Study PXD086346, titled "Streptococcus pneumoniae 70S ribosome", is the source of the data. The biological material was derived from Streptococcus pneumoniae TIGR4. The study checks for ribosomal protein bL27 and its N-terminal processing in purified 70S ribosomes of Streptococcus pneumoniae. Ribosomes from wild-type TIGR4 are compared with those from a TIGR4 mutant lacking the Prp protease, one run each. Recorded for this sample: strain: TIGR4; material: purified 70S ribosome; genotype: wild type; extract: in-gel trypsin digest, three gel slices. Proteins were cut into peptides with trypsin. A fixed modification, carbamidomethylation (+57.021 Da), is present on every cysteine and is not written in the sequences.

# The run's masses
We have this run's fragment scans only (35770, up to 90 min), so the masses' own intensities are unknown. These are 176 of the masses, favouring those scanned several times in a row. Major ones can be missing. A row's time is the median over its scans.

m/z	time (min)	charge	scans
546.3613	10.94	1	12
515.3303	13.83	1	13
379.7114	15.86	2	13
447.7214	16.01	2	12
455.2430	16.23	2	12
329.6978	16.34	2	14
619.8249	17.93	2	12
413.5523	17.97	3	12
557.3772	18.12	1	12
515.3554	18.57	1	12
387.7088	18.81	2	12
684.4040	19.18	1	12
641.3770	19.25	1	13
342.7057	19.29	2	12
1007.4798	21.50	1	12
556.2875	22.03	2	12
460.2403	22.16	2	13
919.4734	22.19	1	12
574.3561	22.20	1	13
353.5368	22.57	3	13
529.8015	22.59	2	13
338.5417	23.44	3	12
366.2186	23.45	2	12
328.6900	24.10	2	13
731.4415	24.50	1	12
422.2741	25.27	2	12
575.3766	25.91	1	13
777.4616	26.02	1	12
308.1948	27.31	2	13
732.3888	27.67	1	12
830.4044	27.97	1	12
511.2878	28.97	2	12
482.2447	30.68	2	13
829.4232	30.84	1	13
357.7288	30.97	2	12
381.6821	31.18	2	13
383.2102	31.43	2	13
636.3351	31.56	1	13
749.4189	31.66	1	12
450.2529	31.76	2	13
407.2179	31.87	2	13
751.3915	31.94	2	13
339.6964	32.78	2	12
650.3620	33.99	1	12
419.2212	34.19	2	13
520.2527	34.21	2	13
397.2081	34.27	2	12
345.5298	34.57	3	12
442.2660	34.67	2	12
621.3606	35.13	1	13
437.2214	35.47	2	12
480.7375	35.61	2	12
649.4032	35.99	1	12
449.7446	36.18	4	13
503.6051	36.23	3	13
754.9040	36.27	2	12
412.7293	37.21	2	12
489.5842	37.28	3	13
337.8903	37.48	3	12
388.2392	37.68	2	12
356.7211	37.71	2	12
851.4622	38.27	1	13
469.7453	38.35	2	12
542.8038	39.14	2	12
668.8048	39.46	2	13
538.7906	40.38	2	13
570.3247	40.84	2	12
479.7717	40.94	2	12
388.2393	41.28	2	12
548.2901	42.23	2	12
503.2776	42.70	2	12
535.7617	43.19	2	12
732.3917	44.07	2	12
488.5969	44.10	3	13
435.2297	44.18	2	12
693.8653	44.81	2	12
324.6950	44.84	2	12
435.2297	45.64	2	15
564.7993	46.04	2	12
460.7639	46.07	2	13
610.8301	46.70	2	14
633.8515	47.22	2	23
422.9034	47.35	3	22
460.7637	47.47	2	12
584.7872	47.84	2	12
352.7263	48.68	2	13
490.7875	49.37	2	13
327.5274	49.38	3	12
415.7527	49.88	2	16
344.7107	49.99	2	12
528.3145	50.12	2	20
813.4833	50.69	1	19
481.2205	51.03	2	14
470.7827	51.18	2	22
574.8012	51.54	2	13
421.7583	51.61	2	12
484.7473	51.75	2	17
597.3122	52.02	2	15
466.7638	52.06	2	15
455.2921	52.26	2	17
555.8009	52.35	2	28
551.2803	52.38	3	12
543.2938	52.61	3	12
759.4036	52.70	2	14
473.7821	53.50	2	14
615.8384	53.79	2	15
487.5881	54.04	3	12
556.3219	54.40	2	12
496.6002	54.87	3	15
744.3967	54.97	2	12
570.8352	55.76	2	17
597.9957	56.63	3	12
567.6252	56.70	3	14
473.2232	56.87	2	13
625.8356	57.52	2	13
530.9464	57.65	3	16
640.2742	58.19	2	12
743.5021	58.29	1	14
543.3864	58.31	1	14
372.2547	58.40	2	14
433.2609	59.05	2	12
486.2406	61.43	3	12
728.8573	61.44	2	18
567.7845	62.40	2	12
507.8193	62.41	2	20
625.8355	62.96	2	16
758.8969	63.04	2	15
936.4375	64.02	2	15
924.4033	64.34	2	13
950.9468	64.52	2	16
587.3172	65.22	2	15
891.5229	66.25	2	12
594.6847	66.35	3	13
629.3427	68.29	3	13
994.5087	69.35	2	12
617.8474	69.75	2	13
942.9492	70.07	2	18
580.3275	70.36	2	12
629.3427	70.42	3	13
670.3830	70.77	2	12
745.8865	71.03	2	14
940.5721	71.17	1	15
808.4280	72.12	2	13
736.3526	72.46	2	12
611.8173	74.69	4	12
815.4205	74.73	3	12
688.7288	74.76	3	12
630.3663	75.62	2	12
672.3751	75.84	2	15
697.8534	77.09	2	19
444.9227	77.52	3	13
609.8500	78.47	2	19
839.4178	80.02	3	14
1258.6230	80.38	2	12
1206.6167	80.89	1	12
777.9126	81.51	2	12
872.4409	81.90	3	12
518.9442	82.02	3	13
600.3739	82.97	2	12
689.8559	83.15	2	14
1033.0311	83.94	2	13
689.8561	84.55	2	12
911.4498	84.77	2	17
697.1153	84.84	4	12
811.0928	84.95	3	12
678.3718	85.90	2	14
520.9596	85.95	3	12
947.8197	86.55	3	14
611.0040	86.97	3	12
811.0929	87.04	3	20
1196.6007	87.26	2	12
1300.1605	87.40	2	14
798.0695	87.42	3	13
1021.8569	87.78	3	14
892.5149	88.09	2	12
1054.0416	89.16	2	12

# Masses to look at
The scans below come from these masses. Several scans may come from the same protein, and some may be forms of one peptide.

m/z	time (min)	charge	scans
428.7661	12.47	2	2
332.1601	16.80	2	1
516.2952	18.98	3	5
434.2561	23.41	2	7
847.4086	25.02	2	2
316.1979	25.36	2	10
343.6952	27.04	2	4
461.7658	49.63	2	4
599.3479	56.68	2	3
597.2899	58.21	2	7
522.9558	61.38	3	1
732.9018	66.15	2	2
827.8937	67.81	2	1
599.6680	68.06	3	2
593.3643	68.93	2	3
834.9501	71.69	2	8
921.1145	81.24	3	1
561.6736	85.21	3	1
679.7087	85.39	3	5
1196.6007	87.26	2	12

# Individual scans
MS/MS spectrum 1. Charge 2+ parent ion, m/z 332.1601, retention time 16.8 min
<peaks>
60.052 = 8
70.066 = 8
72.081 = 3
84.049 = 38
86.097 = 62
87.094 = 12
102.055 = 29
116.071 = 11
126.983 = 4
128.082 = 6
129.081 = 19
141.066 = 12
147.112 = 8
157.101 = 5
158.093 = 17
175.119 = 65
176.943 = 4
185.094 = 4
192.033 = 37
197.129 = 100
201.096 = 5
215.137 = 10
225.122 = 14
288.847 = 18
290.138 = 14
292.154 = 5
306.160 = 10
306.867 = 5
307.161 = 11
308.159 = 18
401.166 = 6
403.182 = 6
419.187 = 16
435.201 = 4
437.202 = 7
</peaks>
Candidates, best first: none found

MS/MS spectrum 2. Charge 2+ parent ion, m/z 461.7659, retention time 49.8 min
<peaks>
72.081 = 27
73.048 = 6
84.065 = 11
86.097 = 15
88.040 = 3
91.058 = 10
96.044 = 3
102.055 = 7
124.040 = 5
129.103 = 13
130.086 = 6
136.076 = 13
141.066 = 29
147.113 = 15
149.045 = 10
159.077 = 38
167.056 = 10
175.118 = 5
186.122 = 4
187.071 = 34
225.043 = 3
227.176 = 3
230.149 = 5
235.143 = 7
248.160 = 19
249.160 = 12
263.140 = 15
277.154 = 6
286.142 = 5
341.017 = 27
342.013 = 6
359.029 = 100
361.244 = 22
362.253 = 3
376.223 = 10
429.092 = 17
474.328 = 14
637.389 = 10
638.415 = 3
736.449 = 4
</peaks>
Candidates, best first:
1) GEVYILTK (99%)
Source protein: Elongation factor Tu (tuf, P64030)
Ion assignments:
- imm(V), 72.081
- imm(L/I), 86.097
- imm(E), 102.055
- y(1)-H2O, 129.103
- y(1)-NH3, 130.086
- imm(Y), 136.076
- y(1), 147.113
- a(2), 159.077
- b(2), 187.071
- int IL, 227.176
- y(2)-H2O, 230.149
- int VY-CO, 235.143
- y(2), 248.160
- int YI-CO, 249.160
- int VY, 263.140
- int YI, 277.154
- b(3), 286.142
- y(3), 361.244
- int VYI, 376.223
- y(4), 474.328
- y(5), 637.389

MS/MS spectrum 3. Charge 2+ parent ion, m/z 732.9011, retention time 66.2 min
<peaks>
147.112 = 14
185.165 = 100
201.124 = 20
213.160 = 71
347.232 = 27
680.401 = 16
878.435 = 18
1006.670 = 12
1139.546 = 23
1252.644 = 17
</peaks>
Candidates, best first:
1) VIISEQDGYLSIK (90%)
Source protein: Sensor histidine protein kinase HK06 (hk06, Q8DN03)
Ion assignments:
- y(1), 147.112
- a(2), 185.165
- int IS, 201.124
- b(2), 213.160
- y(3), 347.232
- y(6), 680.401
- y(10), 1139.546
- y(11), 1252.644

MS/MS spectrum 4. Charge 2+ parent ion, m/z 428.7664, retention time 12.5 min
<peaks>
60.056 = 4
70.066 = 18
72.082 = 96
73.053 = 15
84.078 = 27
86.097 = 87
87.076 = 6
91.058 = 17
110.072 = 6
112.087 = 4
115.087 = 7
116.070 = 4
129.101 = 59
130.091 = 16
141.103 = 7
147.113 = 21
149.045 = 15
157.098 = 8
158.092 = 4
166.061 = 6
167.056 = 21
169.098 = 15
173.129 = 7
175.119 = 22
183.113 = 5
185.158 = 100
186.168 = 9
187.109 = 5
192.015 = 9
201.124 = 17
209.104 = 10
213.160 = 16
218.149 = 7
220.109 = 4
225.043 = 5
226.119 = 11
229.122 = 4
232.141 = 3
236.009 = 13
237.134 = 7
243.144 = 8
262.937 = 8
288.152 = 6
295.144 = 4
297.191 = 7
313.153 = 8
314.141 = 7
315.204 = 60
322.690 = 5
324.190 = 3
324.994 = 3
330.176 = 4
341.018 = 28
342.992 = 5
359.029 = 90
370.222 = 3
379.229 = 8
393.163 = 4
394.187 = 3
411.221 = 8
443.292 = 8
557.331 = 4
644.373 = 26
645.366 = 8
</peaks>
Candidates, best first: not identified

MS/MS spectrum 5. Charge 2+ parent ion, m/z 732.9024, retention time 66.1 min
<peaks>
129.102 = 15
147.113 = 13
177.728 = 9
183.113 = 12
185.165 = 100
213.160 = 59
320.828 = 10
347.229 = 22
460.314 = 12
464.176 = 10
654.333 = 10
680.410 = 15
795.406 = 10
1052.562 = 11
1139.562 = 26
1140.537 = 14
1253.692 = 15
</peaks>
Same precursor as scan 3 and at about the same time. The peaks in common include scan 3's b(2), y(1), y(3) and y(10).
Candidates, best first:
1) VIISEQDGYLSIK (99%)
Source protein: Sensor histidine protein kinase HK06 (hk06, Q8DN03)
Ion assignments:
- y(1)-H2O, 129.102
- y(1), 147.113
- a(2), 185.165
- b(2), 213.160
- y(3), 347.229
- y(4), 460.314
- int QDGY, 464.176
- y(10), 1139.562

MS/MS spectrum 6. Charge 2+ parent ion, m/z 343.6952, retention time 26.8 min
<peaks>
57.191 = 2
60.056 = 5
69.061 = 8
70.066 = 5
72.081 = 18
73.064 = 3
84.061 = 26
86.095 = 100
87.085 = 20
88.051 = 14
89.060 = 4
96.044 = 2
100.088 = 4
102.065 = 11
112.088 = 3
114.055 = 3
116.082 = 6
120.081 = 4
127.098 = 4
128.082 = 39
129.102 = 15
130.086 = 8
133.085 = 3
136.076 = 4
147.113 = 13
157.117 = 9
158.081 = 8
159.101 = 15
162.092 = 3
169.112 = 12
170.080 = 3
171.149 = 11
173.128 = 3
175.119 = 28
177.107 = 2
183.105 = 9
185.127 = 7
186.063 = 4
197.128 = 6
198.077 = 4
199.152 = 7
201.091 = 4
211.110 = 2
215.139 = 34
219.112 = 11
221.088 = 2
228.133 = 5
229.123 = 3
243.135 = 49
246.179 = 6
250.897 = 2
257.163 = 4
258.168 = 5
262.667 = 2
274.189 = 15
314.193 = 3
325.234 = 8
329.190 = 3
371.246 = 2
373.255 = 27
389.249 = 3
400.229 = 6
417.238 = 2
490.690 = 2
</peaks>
Candidates, best first: no peptide assigned

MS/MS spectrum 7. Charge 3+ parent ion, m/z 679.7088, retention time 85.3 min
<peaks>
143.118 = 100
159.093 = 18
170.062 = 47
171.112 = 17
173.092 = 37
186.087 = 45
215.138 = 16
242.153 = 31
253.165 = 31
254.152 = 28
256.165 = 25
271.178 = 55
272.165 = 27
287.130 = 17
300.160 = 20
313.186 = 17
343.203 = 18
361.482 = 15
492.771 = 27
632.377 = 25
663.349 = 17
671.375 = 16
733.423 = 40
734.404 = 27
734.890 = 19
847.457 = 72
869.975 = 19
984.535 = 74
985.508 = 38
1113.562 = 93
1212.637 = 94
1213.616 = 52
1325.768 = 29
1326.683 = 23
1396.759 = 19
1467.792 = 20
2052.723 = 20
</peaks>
Candidates, best first:
1) GAGITAVAAIVEHNTSGIISR (99%)
Source protein: ABC transporter, substrate-binding protein (SP_2197, A0A0H2US66)
Ion assignments:
- int GI-CO, 143.118
- int GI, 171.112
- int TA, 173.092
- b(3), 186.087
- int IT, 215.138
- int AAI, 256.165
- int AVAA, 313.186
- y(9)^2, 492.771
- y(6), 632.377
- y(12)^2, 663.349
- y(7), 733.423
- y(14)^2, 734.404
- y(8), 847.457
- y(17)^2, 869.975
- y(9), 984.535
- y(10), 1113.562
- y(11), 1212.637
- y(13), 1396.759
- y(14), 1467.792

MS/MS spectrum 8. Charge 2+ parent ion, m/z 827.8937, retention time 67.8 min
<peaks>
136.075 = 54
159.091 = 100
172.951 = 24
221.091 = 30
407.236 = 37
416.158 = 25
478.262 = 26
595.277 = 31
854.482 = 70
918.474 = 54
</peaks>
Candidates, best first:
1) YGTWNDPTELAM[Oxidation]LK (60%)
Source protein: ABC transporter, substrate-binding protein (SP_2197, A0A0H2US66), if the peptide is right
Ion assignments:
- imm(Y), 136.075
- imm(W), 159.091
- b(2), 221.091
- y(3), 407.236
- int WND, 416.158
- y(4), 478.262

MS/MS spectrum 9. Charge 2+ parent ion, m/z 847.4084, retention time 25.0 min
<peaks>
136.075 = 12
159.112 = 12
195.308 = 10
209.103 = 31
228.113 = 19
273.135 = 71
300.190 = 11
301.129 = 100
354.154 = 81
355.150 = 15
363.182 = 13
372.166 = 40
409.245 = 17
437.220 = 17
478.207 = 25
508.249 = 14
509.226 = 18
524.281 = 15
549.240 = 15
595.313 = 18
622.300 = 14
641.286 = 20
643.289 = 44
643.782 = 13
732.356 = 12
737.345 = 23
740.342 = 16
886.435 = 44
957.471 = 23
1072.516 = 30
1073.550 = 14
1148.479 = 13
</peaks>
Candidates, best first:
1) HYAHIDAPGHADYVK (99%)
Source protein: Elongation factor Tu (tuf, P64030)
Ion assignments:
- imm(Y), 136.075
- int AH, 209.103
- a(2), 273.135
- b(2), 301.129
- b(3)-H2O, 354.154
- b(3), 372.166
- y(3), 409.245
- int PGHAD, 478.207
- b(4), 509.226
- y(4), 524.281
- y(5), 595.313
- b(5), 622.300
- b(12)^2, 643.289
- y(6), 732.356
- b(6), 737.345
- y(8), 886.435
- y(9), 957.471
- y(10), 1072.516

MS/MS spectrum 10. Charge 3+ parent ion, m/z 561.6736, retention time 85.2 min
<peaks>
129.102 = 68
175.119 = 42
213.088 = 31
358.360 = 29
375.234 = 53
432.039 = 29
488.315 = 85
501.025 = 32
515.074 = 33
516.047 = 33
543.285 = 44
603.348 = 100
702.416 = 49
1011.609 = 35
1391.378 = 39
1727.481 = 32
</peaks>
Candidates, best first:
1) ETLTVKPVLVDILSR (90%)
Source protein: Sensor histidine protein kinase HK06 (hk06, Q8DN03)
Ion assignments:
- y(1), 175.119
- b(2)-H2O, 213.088
- y(3), 375.234
- y(4), 488.315
- y(5), 603.348
- y(6), 702.416
- y(9), 1011.609

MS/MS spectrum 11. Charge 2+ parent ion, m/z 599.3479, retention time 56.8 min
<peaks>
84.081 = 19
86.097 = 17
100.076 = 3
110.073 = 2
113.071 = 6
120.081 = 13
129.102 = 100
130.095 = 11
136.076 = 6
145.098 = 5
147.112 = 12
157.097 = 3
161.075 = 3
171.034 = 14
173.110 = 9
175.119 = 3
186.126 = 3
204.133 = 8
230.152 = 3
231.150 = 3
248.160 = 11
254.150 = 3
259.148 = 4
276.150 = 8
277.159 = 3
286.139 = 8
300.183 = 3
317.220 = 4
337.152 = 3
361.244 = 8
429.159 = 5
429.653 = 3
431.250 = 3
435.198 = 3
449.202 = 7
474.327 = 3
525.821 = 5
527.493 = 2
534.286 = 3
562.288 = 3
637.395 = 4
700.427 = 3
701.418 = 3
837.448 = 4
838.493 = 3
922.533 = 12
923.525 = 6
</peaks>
Compared with scan 2, the neutral mass is about 275.16 Da heavier. The peaks in common include that scan's y(1), y(2), y(3), y(4) and y(5).
Candidates, best first:
1) FKGEVYILTK (99%)
Source protein: Elongation factor Tu (tuf, P64030)
Ion assignments:
- imm(K-NH3), 84.081
- imm(L/I), 86.097
- imm(F), 120.081
- y(1)-H2O, 129.102
- imm(Y), 136.076
- y(1), 147.112
- y(2)-H2O, 230.152
- y(2), 248.160
- b(2)-NH3, 259.148
- int GEV, 286.139
- y(3), 361.244
- int GEVY, 449.202
- y(4), 474.327
- y(5), 637.395
- b(7), 837.448
- y(8), 922.533

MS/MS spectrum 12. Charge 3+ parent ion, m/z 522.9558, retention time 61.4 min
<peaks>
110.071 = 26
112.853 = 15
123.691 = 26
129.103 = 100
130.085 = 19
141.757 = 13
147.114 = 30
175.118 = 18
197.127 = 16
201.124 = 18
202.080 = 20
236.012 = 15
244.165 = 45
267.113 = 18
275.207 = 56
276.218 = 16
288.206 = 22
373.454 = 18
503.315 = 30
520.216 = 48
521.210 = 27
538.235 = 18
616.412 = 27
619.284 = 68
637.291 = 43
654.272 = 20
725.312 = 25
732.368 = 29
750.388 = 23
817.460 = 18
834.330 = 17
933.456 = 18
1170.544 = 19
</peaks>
Candidates, best first:
1) EAAHEVLSNLLDKK (99%)
Source protein: DUF1700 domain-containing protein (SP_0099, A0A0H2UN16)
Ion assignments:
- imm(H), 110.071
- y(1)-H2O, 129.103
- y(1)-NH3, 130.085
- y(1), 147.114
- int LS, 201.124
- int HE, 267.113
- y(2), 275.207
- y(4), 503.315
- b(5)-H2O, 520.216
- b(5), 538.235
- y(5), 616.412
- b(6)-H2O, 619.284
- b(6), 637.291
- b(7)-H2O, 732.368
- b(7), 750.388
- b(9)-H2O, 933.456

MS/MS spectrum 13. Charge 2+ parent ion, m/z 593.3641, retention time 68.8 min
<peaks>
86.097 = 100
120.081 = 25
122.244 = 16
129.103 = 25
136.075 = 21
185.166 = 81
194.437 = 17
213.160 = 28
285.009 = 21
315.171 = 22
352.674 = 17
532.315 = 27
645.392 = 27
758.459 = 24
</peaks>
Candidates, best first:
1) VLTNLISNAIK (90%)
Source protein: Sensor histidine protein kinase HK06 (hk06, Q8DN03)
Ion assignments:
- imm(L/I), 86.097
- y(1)-H2O, 129.103
- a(2), 185.166
- b(2), 213.160
- y(5), 532.315
- y(6), 645.392

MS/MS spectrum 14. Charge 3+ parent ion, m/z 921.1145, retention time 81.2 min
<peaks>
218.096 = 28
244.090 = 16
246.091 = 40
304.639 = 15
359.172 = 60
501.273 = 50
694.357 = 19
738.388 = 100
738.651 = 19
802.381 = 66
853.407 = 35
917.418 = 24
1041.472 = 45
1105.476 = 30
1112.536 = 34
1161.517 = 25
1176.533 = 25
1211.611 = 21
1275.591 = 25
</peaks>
Candidates, best first:
1) NMITGAAQMDGAILVVASTDGPM[Oxidation]PQTR (90%)
Source protein: Elongation factor Tu (tuf, P64030)
Ion assignments:
- a(2), 218.096
- int DGA, 244.090
- b(2), 246.091
- b(3), 359.172
- y(4), 501.273
- y(7)-CH4SO, 738.388
- y(7), 802.381
- y(8)-CH4SO, 853.407
- y(8), 917.418
- y(10), 1105.476
- b(12), 1161.517
- y(11), 1176.533
- y(12), 1275.591

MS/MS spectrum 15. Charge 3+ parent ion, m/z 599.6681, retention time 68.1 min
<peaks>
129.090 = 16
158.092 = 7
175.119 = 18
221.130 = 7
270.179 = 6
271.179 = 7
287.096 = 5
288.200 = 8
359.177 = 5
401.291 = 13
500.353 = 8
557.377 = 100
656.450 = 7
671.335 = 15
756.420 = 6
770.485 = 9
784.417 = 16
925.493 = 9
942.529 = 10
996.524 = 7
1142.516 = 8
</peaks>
Candidates, best first:
1) KQLDEGLAGDNVGVLLR (99%)
Source protein: Elongation factor Tu (tuf, P64030)
Ion assignments:
- y(1)-NH3, 158.092
- y(1), 175.119
- int GVL, 270.179
- y(2)-NH3, 271.179
- int GDN, 287.096
- y(2), 288.200
- y(3), 401.291
- y(4), 500.353
- y(5), 557.377
- y(6), 656.450
- b(6), 671.335
- a(7), 756.420
- y(7), 770.485
- b(7), 784.417
- y(9)-NH3, 925.493
- y(9), 942.529

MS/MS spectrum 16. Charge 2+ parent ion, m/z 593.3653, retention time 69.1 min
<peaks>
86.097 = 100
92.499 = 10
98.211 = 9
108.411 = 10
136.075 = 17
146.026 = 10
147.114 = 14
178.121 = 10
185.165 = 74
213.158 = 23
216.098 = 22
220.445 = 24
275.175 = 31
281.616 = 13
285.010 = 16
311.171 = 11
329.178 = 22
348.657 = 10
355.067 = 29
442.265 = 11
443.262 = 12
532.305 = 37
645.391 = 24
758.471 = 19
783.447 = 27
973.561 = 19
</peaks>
Same precursor as scan 13 and at about the same time. The peaks in common include that scan's b(2), y(5) and y(6).
Candidates, best first:
1) VLTNLISNAIK (99%)
Source protein: Sensor histidine protein kinase HK06 (hk06, Q8DN03)
Ion assignments:
- imm(L/I), 86.097
- y(1), 147.114
- a(2), 185.165
- b(2), 213.158
- int TN, 216.098
- int LTN-H2O, 311.171
- int LTN, 329.178
- int LTNL, 442.265
- y(5), 532.305
- y(6), 645.391
- y(7), 758.471
- y(9), 973.561

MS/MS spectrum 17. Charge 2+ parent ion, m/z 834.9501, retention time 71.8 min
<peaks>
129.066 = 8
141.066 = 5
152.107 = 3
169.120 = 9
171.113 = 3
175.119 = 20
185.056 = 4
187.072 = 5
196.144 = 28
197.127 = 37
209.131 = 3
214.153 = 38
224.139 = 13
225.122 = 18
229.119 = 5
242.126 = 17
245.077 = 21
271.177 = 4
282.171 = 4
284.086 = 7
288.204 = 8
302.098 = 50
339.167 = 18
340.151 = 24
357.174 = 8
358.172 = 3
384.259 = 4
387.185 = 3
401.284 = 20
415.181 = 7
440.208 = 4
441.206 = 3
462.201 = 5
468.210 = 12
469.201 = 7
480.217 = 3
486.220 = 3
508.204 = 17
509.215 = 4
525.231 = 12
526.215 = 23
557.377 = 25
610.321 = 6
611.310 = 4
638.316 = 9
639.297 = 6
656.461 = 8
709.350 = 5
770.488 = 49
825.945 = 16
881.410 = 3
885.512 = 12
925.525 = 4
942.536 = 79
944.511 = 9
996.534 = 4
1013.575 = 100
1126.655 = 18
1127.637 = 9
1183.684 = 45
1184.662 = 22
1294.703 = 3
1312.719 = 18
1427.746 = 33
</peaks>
Against scan 15, this peptide measures about 128.10 Da lighter. Recurring here: that scan's y(1), y(2), y(3), y(5), y(7) and y(9).
Candidates, best first:
1) QLDEGLAGDNVGVLLR (99%)
Source protein: Elongation factor Tu (tuf, P64030)
Ion assignments:
- int AG, 129.066
- int GL, 171.113
- y(1), 175.119
- int EG, 187.072
- a(2), 214.153
- b(2)-H2O, 224.139
- b(2)-NH3, 225.122
- int LD, 229.119
- int DE, 245.077
- y(2)-NH3, 271.177
- int DEG-H2O, 284.086
- y(2), 288.204
- int DEG, 302.098
- b(3)-H2O, 339.167
- b(3)-NH3, 340.151
- b(3), 357.174
- y(3)-NH3, 384.259
- y(3), 401.284
- int LDEG, 415.181
- b(4)-H2O, 468.210
- b(4), 486.220
- b(5)-H2O, 525.231
- b(5)-NH3, 526.215
- y(5), 557.377
- b(6)-H2O, 638.316
- b(6)-NH3, 639.297
- b(7)-H2O, 709.350
- y(7), 770.488
- prec-H2O^2, 825.945
- b(9)-H2O, 881.410
- y(8), 885.512
- y(9), 942.536
- y(10)-NH3, 996.534
- y(10), 1013.575
- y(11), 1126.655
- y(12), 1183.684
- y(13)-H2O, 1294.703
- y(13), 1312.719
- y(14), 1427.746

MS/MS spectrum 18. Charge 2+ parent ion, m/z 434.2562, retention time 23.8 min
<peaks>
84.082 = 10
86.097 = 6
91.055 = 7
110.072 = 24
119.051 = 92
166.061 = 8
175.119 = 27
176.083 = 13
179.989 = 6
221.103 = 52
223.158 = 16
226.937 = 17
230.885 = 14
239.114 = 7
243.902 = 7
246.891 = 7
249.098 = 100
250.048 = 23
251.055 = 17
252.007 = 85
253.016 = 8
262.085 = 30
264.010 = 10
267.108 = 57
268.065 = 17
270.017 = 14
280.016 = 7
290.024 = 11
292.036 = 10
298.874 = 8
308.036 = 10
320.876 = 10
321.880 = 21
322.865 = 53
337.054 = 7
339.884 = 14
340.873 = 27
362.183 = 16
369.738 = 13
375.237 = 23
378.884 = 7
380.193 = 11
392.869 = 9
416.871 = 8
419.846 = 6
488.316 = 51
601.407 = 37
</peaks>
Candidates, best first:
1) EHILLSR (99%)
Source protein: Elongation factor Tu (tuf, P64030)
Ion assignments:
- imm(L/I), 86.097
- imm(H), 110.072
- y(1), 175.119
- a(2), 239.114
- b(2)-H2O, 249.098
- b(2), 267.108
- b(3)-H2O, 362.183
- y(6)^2, 369.738
- y(3), 375.237
- b(3), 380.193
- y(4), 488.316
- y(5), 601.407

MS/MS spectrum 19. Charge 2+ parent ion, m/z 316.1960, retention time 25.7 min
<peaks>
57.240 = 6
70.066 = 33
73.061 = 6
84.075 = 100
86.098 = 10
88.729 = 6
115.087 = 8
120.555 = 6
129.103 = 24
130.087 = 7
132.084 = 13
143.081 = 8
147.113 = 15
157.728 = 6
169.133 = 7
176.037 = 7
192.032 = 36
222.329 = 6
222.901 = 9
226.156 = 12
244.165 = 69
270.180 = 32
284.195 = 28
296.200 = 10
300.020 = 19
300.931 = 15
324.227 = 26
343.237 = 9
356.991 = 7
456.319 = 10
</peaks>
Candidates, best first: no confident match

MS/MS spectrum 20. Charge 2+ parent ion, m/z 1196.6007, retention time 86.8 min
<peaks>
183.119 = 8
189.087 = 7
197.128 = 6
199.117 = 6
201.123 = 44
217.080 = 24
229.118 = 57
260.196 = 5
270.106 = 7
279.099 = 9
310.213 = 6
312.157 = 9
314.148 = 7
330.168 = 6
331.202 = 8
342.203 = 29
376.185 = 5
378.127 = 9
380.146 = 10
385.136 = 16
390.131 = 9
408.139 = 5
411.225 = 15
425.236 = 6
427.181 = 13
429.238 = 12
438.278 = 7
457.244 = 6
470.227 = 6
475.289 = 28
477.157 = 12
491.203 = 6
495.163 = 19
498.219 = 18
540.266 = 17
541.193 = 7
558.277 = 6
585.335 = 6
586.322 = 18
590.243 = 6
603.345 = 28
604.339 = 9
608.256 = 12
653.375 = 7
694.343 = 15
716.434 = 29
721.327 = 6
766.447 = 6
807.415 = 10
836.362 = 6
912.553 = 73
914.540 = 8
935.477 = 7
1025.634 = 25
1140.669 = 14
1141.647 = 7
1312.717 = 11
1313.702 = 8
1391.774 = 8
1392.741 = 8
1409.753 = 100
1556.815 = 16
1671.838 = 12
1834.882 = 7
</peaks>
Candidates, best first:
1) DLLSEYDFPGDDLPVIQGSALK (99%)
Source protein: Elongation factor Tu (tuf, P64030)
Ion assignments:
- int PV, 197.128
- a(2), 201.123
- b(2), 229.118
- y(2), 260.196
- int PGD, 270.106
- int YD, 279.099
- int LPV, 310.213
- int LSE-H2O, 312.157
- int LSE, 330.168
- b(3), 342.203
- int SEY, 380.146
- int PGDD, 385.136
- int EYD-H2O, 390.131
- int EYD, 408.139
- b(4)-H2O, 411.225
- int DLPV, 425.236
- b(4), 429.238
- y(5), 475.289
- int PGDDL, 498.219
- b(5)-H2O, 540.266
- b(5), 558.277
- y(6)-H2O, 585.335
- y(6)-NH3, 586.322
- y(6), 603.345
- y(7), 716.434
- b(6), 721.327
- b(7), 836.362
- y(9), 912.553
- y(10), 1025.634
- y(11), 1140.669
- y(13), 1312.717
- y(14)-H2O, 1391.774
- y(14)-NH3, 1392.741
- y(14), 1409.753
- y(15), 1556.815
- y(16), 1671.838

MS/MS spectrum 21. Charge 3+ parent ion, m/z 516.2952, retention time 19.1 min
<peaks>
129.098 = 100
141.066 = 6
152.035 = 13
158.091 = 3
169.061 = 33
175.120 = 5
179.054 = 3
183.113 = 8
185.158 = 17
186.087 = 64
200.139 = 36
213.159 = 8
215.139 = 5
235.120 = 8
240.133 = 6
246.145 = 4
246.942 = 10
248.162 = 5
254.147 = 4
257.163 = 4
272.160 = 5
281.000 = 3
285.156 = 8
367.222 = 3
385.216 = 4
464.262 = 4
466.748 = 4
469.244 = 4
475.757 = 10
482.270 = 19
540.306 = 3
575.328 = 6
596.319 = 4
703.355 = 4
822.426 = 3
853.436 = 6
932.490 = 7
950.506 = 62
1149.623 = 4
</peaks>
Candidates, best first:
1) GQVIAKPGSINPHTK (99%)
Source protein: Elongation factor Tu (tuf, P64030)
Ion assignments:
- a(2), 158.091
- b(2)-NH3, 169.061
- b(2), 186.087
- int AK, 200.139
- int VI, 213.159
- int PH, 235.120
- y(2), 248.162
- a(3), 257.163
- b(3), 285.156
- b(8)-H2O^2, 367.222
- y(3), 385.216
- y(4)-H2O, 464.262
- y(9)-H2O^2, 466.748
- int PGSIN, 469.244
- y(9)^2, 475.757
- y(4), 482.270
- y(11)^2, 575.328
- y(5), 596.319
- y(8), 853.436
- y(9)-H2O, 932.490
- y(9), 950.506
- y(11), 1149.623

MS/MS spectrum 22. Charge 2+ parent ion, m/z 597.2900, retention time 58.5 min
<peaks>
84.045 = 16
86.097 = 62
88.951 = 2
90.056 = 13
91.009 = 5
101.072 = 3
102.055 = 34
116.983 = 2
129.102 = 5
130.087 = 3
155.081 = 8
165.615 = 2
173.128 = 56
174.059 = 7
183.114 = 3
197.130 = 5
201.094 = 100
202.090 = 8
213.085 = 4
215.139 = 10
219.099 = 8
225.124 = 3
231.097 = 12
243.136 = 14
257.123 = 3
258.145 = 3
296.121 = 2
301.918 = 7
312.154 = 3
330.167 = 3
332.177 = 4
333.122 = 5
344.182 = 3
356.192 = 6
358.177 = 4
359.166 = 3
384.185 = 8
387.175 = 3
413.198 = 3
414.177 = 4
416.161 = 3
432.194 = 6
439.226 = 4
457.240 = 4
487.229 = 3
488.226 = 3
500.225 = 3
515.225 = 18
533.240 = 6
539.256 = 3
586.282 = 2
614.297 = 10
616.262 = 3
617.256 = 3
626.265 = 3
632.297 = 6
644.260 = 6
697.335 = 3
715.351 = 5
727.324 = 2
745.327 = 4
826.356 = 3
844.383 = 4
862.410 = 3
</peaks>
Candidates, best first:
1) TVGSGMVTEIEA (99%)
Source protein: Elongation factor Tu (tuf, P64030)
Ion assignments:
- imm(E-H2O), 84.045
- imm(L/I), 86.097
- y(1), 90.056
- imm(E), 102.055
- a(2), 173.128
- b(2)-H2O, 183.114
- y(2), 219.099
- b(3), 258.145
- int VTE-H2O, 312.154
- int VTE, 330.167
- y(3), 332.177
- int GSGM, 333.122
- int TEI, 344.182
- b(5)-H2O, 384.185
- b(6)-H2O, 515.225
- b(6), 533.240
- b(7)-H2O, 614.297
- b(7), 632.297
- b(8)-H2O, 715.351
- b(9)-H2O, 844.383
- b(9), 862.410

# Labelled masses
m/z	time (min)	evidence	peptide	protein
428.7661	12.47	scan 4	unassigned	-
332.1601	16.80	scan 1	unassigned	-
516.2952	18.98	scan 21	GQVIAKPGSINPHTK	tuf
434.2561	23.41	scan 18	EHILLSR	tuf
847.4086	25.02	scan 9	HYAHIDAPGHADYVK	tuf
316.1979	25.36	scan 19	unassigned	-
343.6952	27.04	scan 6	unassigned	-
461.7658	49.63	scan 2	GEVYILTK	tuf
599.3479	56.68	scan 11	FKGEVYILTK	tuf
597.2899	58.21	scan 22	TVGSGMVTEIEA	tuf
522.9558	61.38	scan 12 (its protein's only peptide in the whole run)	EAAHEVLSNLLDKK	DUF1700 domain-containing protein (A0A0H2UN16) (rests on one peptide)
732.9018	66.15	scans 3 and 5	VIISEQDGYLSIK	hk06
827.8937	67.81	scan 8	YGTWNDPTELAM[Oxidation]LK (uncertain)	ABC transporter, substrate-binding protein (A0A0H2US66), if the peptide is right
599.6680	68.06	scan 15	KQLDEGLAGDNVGVLLR	tuf
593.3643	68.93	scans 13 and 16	VLTNLISNAIK	hk06
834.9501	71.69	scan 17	QLDEGLAGDNVGVLLR	tuf
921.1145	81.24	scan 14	NMITGAAQMDGAILVVASTDGPM[Oxidation]PQTR	tuf
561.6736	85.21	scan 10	ETLTVKPVLVDILSR	hk06
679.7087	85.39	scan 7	GAGITAVAAIVEHNTSGIISR	ABC transporter, substrate-binding protein (A0A0H2US66)
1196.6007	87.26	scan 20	DLLSEYDFPGDDLPVIQGSALK	tuf

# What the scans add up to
- Scans 2, 9, 11, 14, 15, 17, 18, 20, 21 and 22: 10 peptides of Elongation factor Tu (tuf, P64030). These scans cover residues 79-127, 159-180, 268-284, 294-318 and 387-398 of its 398 residues.
- Scans 3, 5, 10, 13 and 16: 3 peptides of Sensor histidine protein kinase HK06 (hk06, Q8DN03). These scans cover residues 303-317, 349-359 and 367-379 of its 443 residues.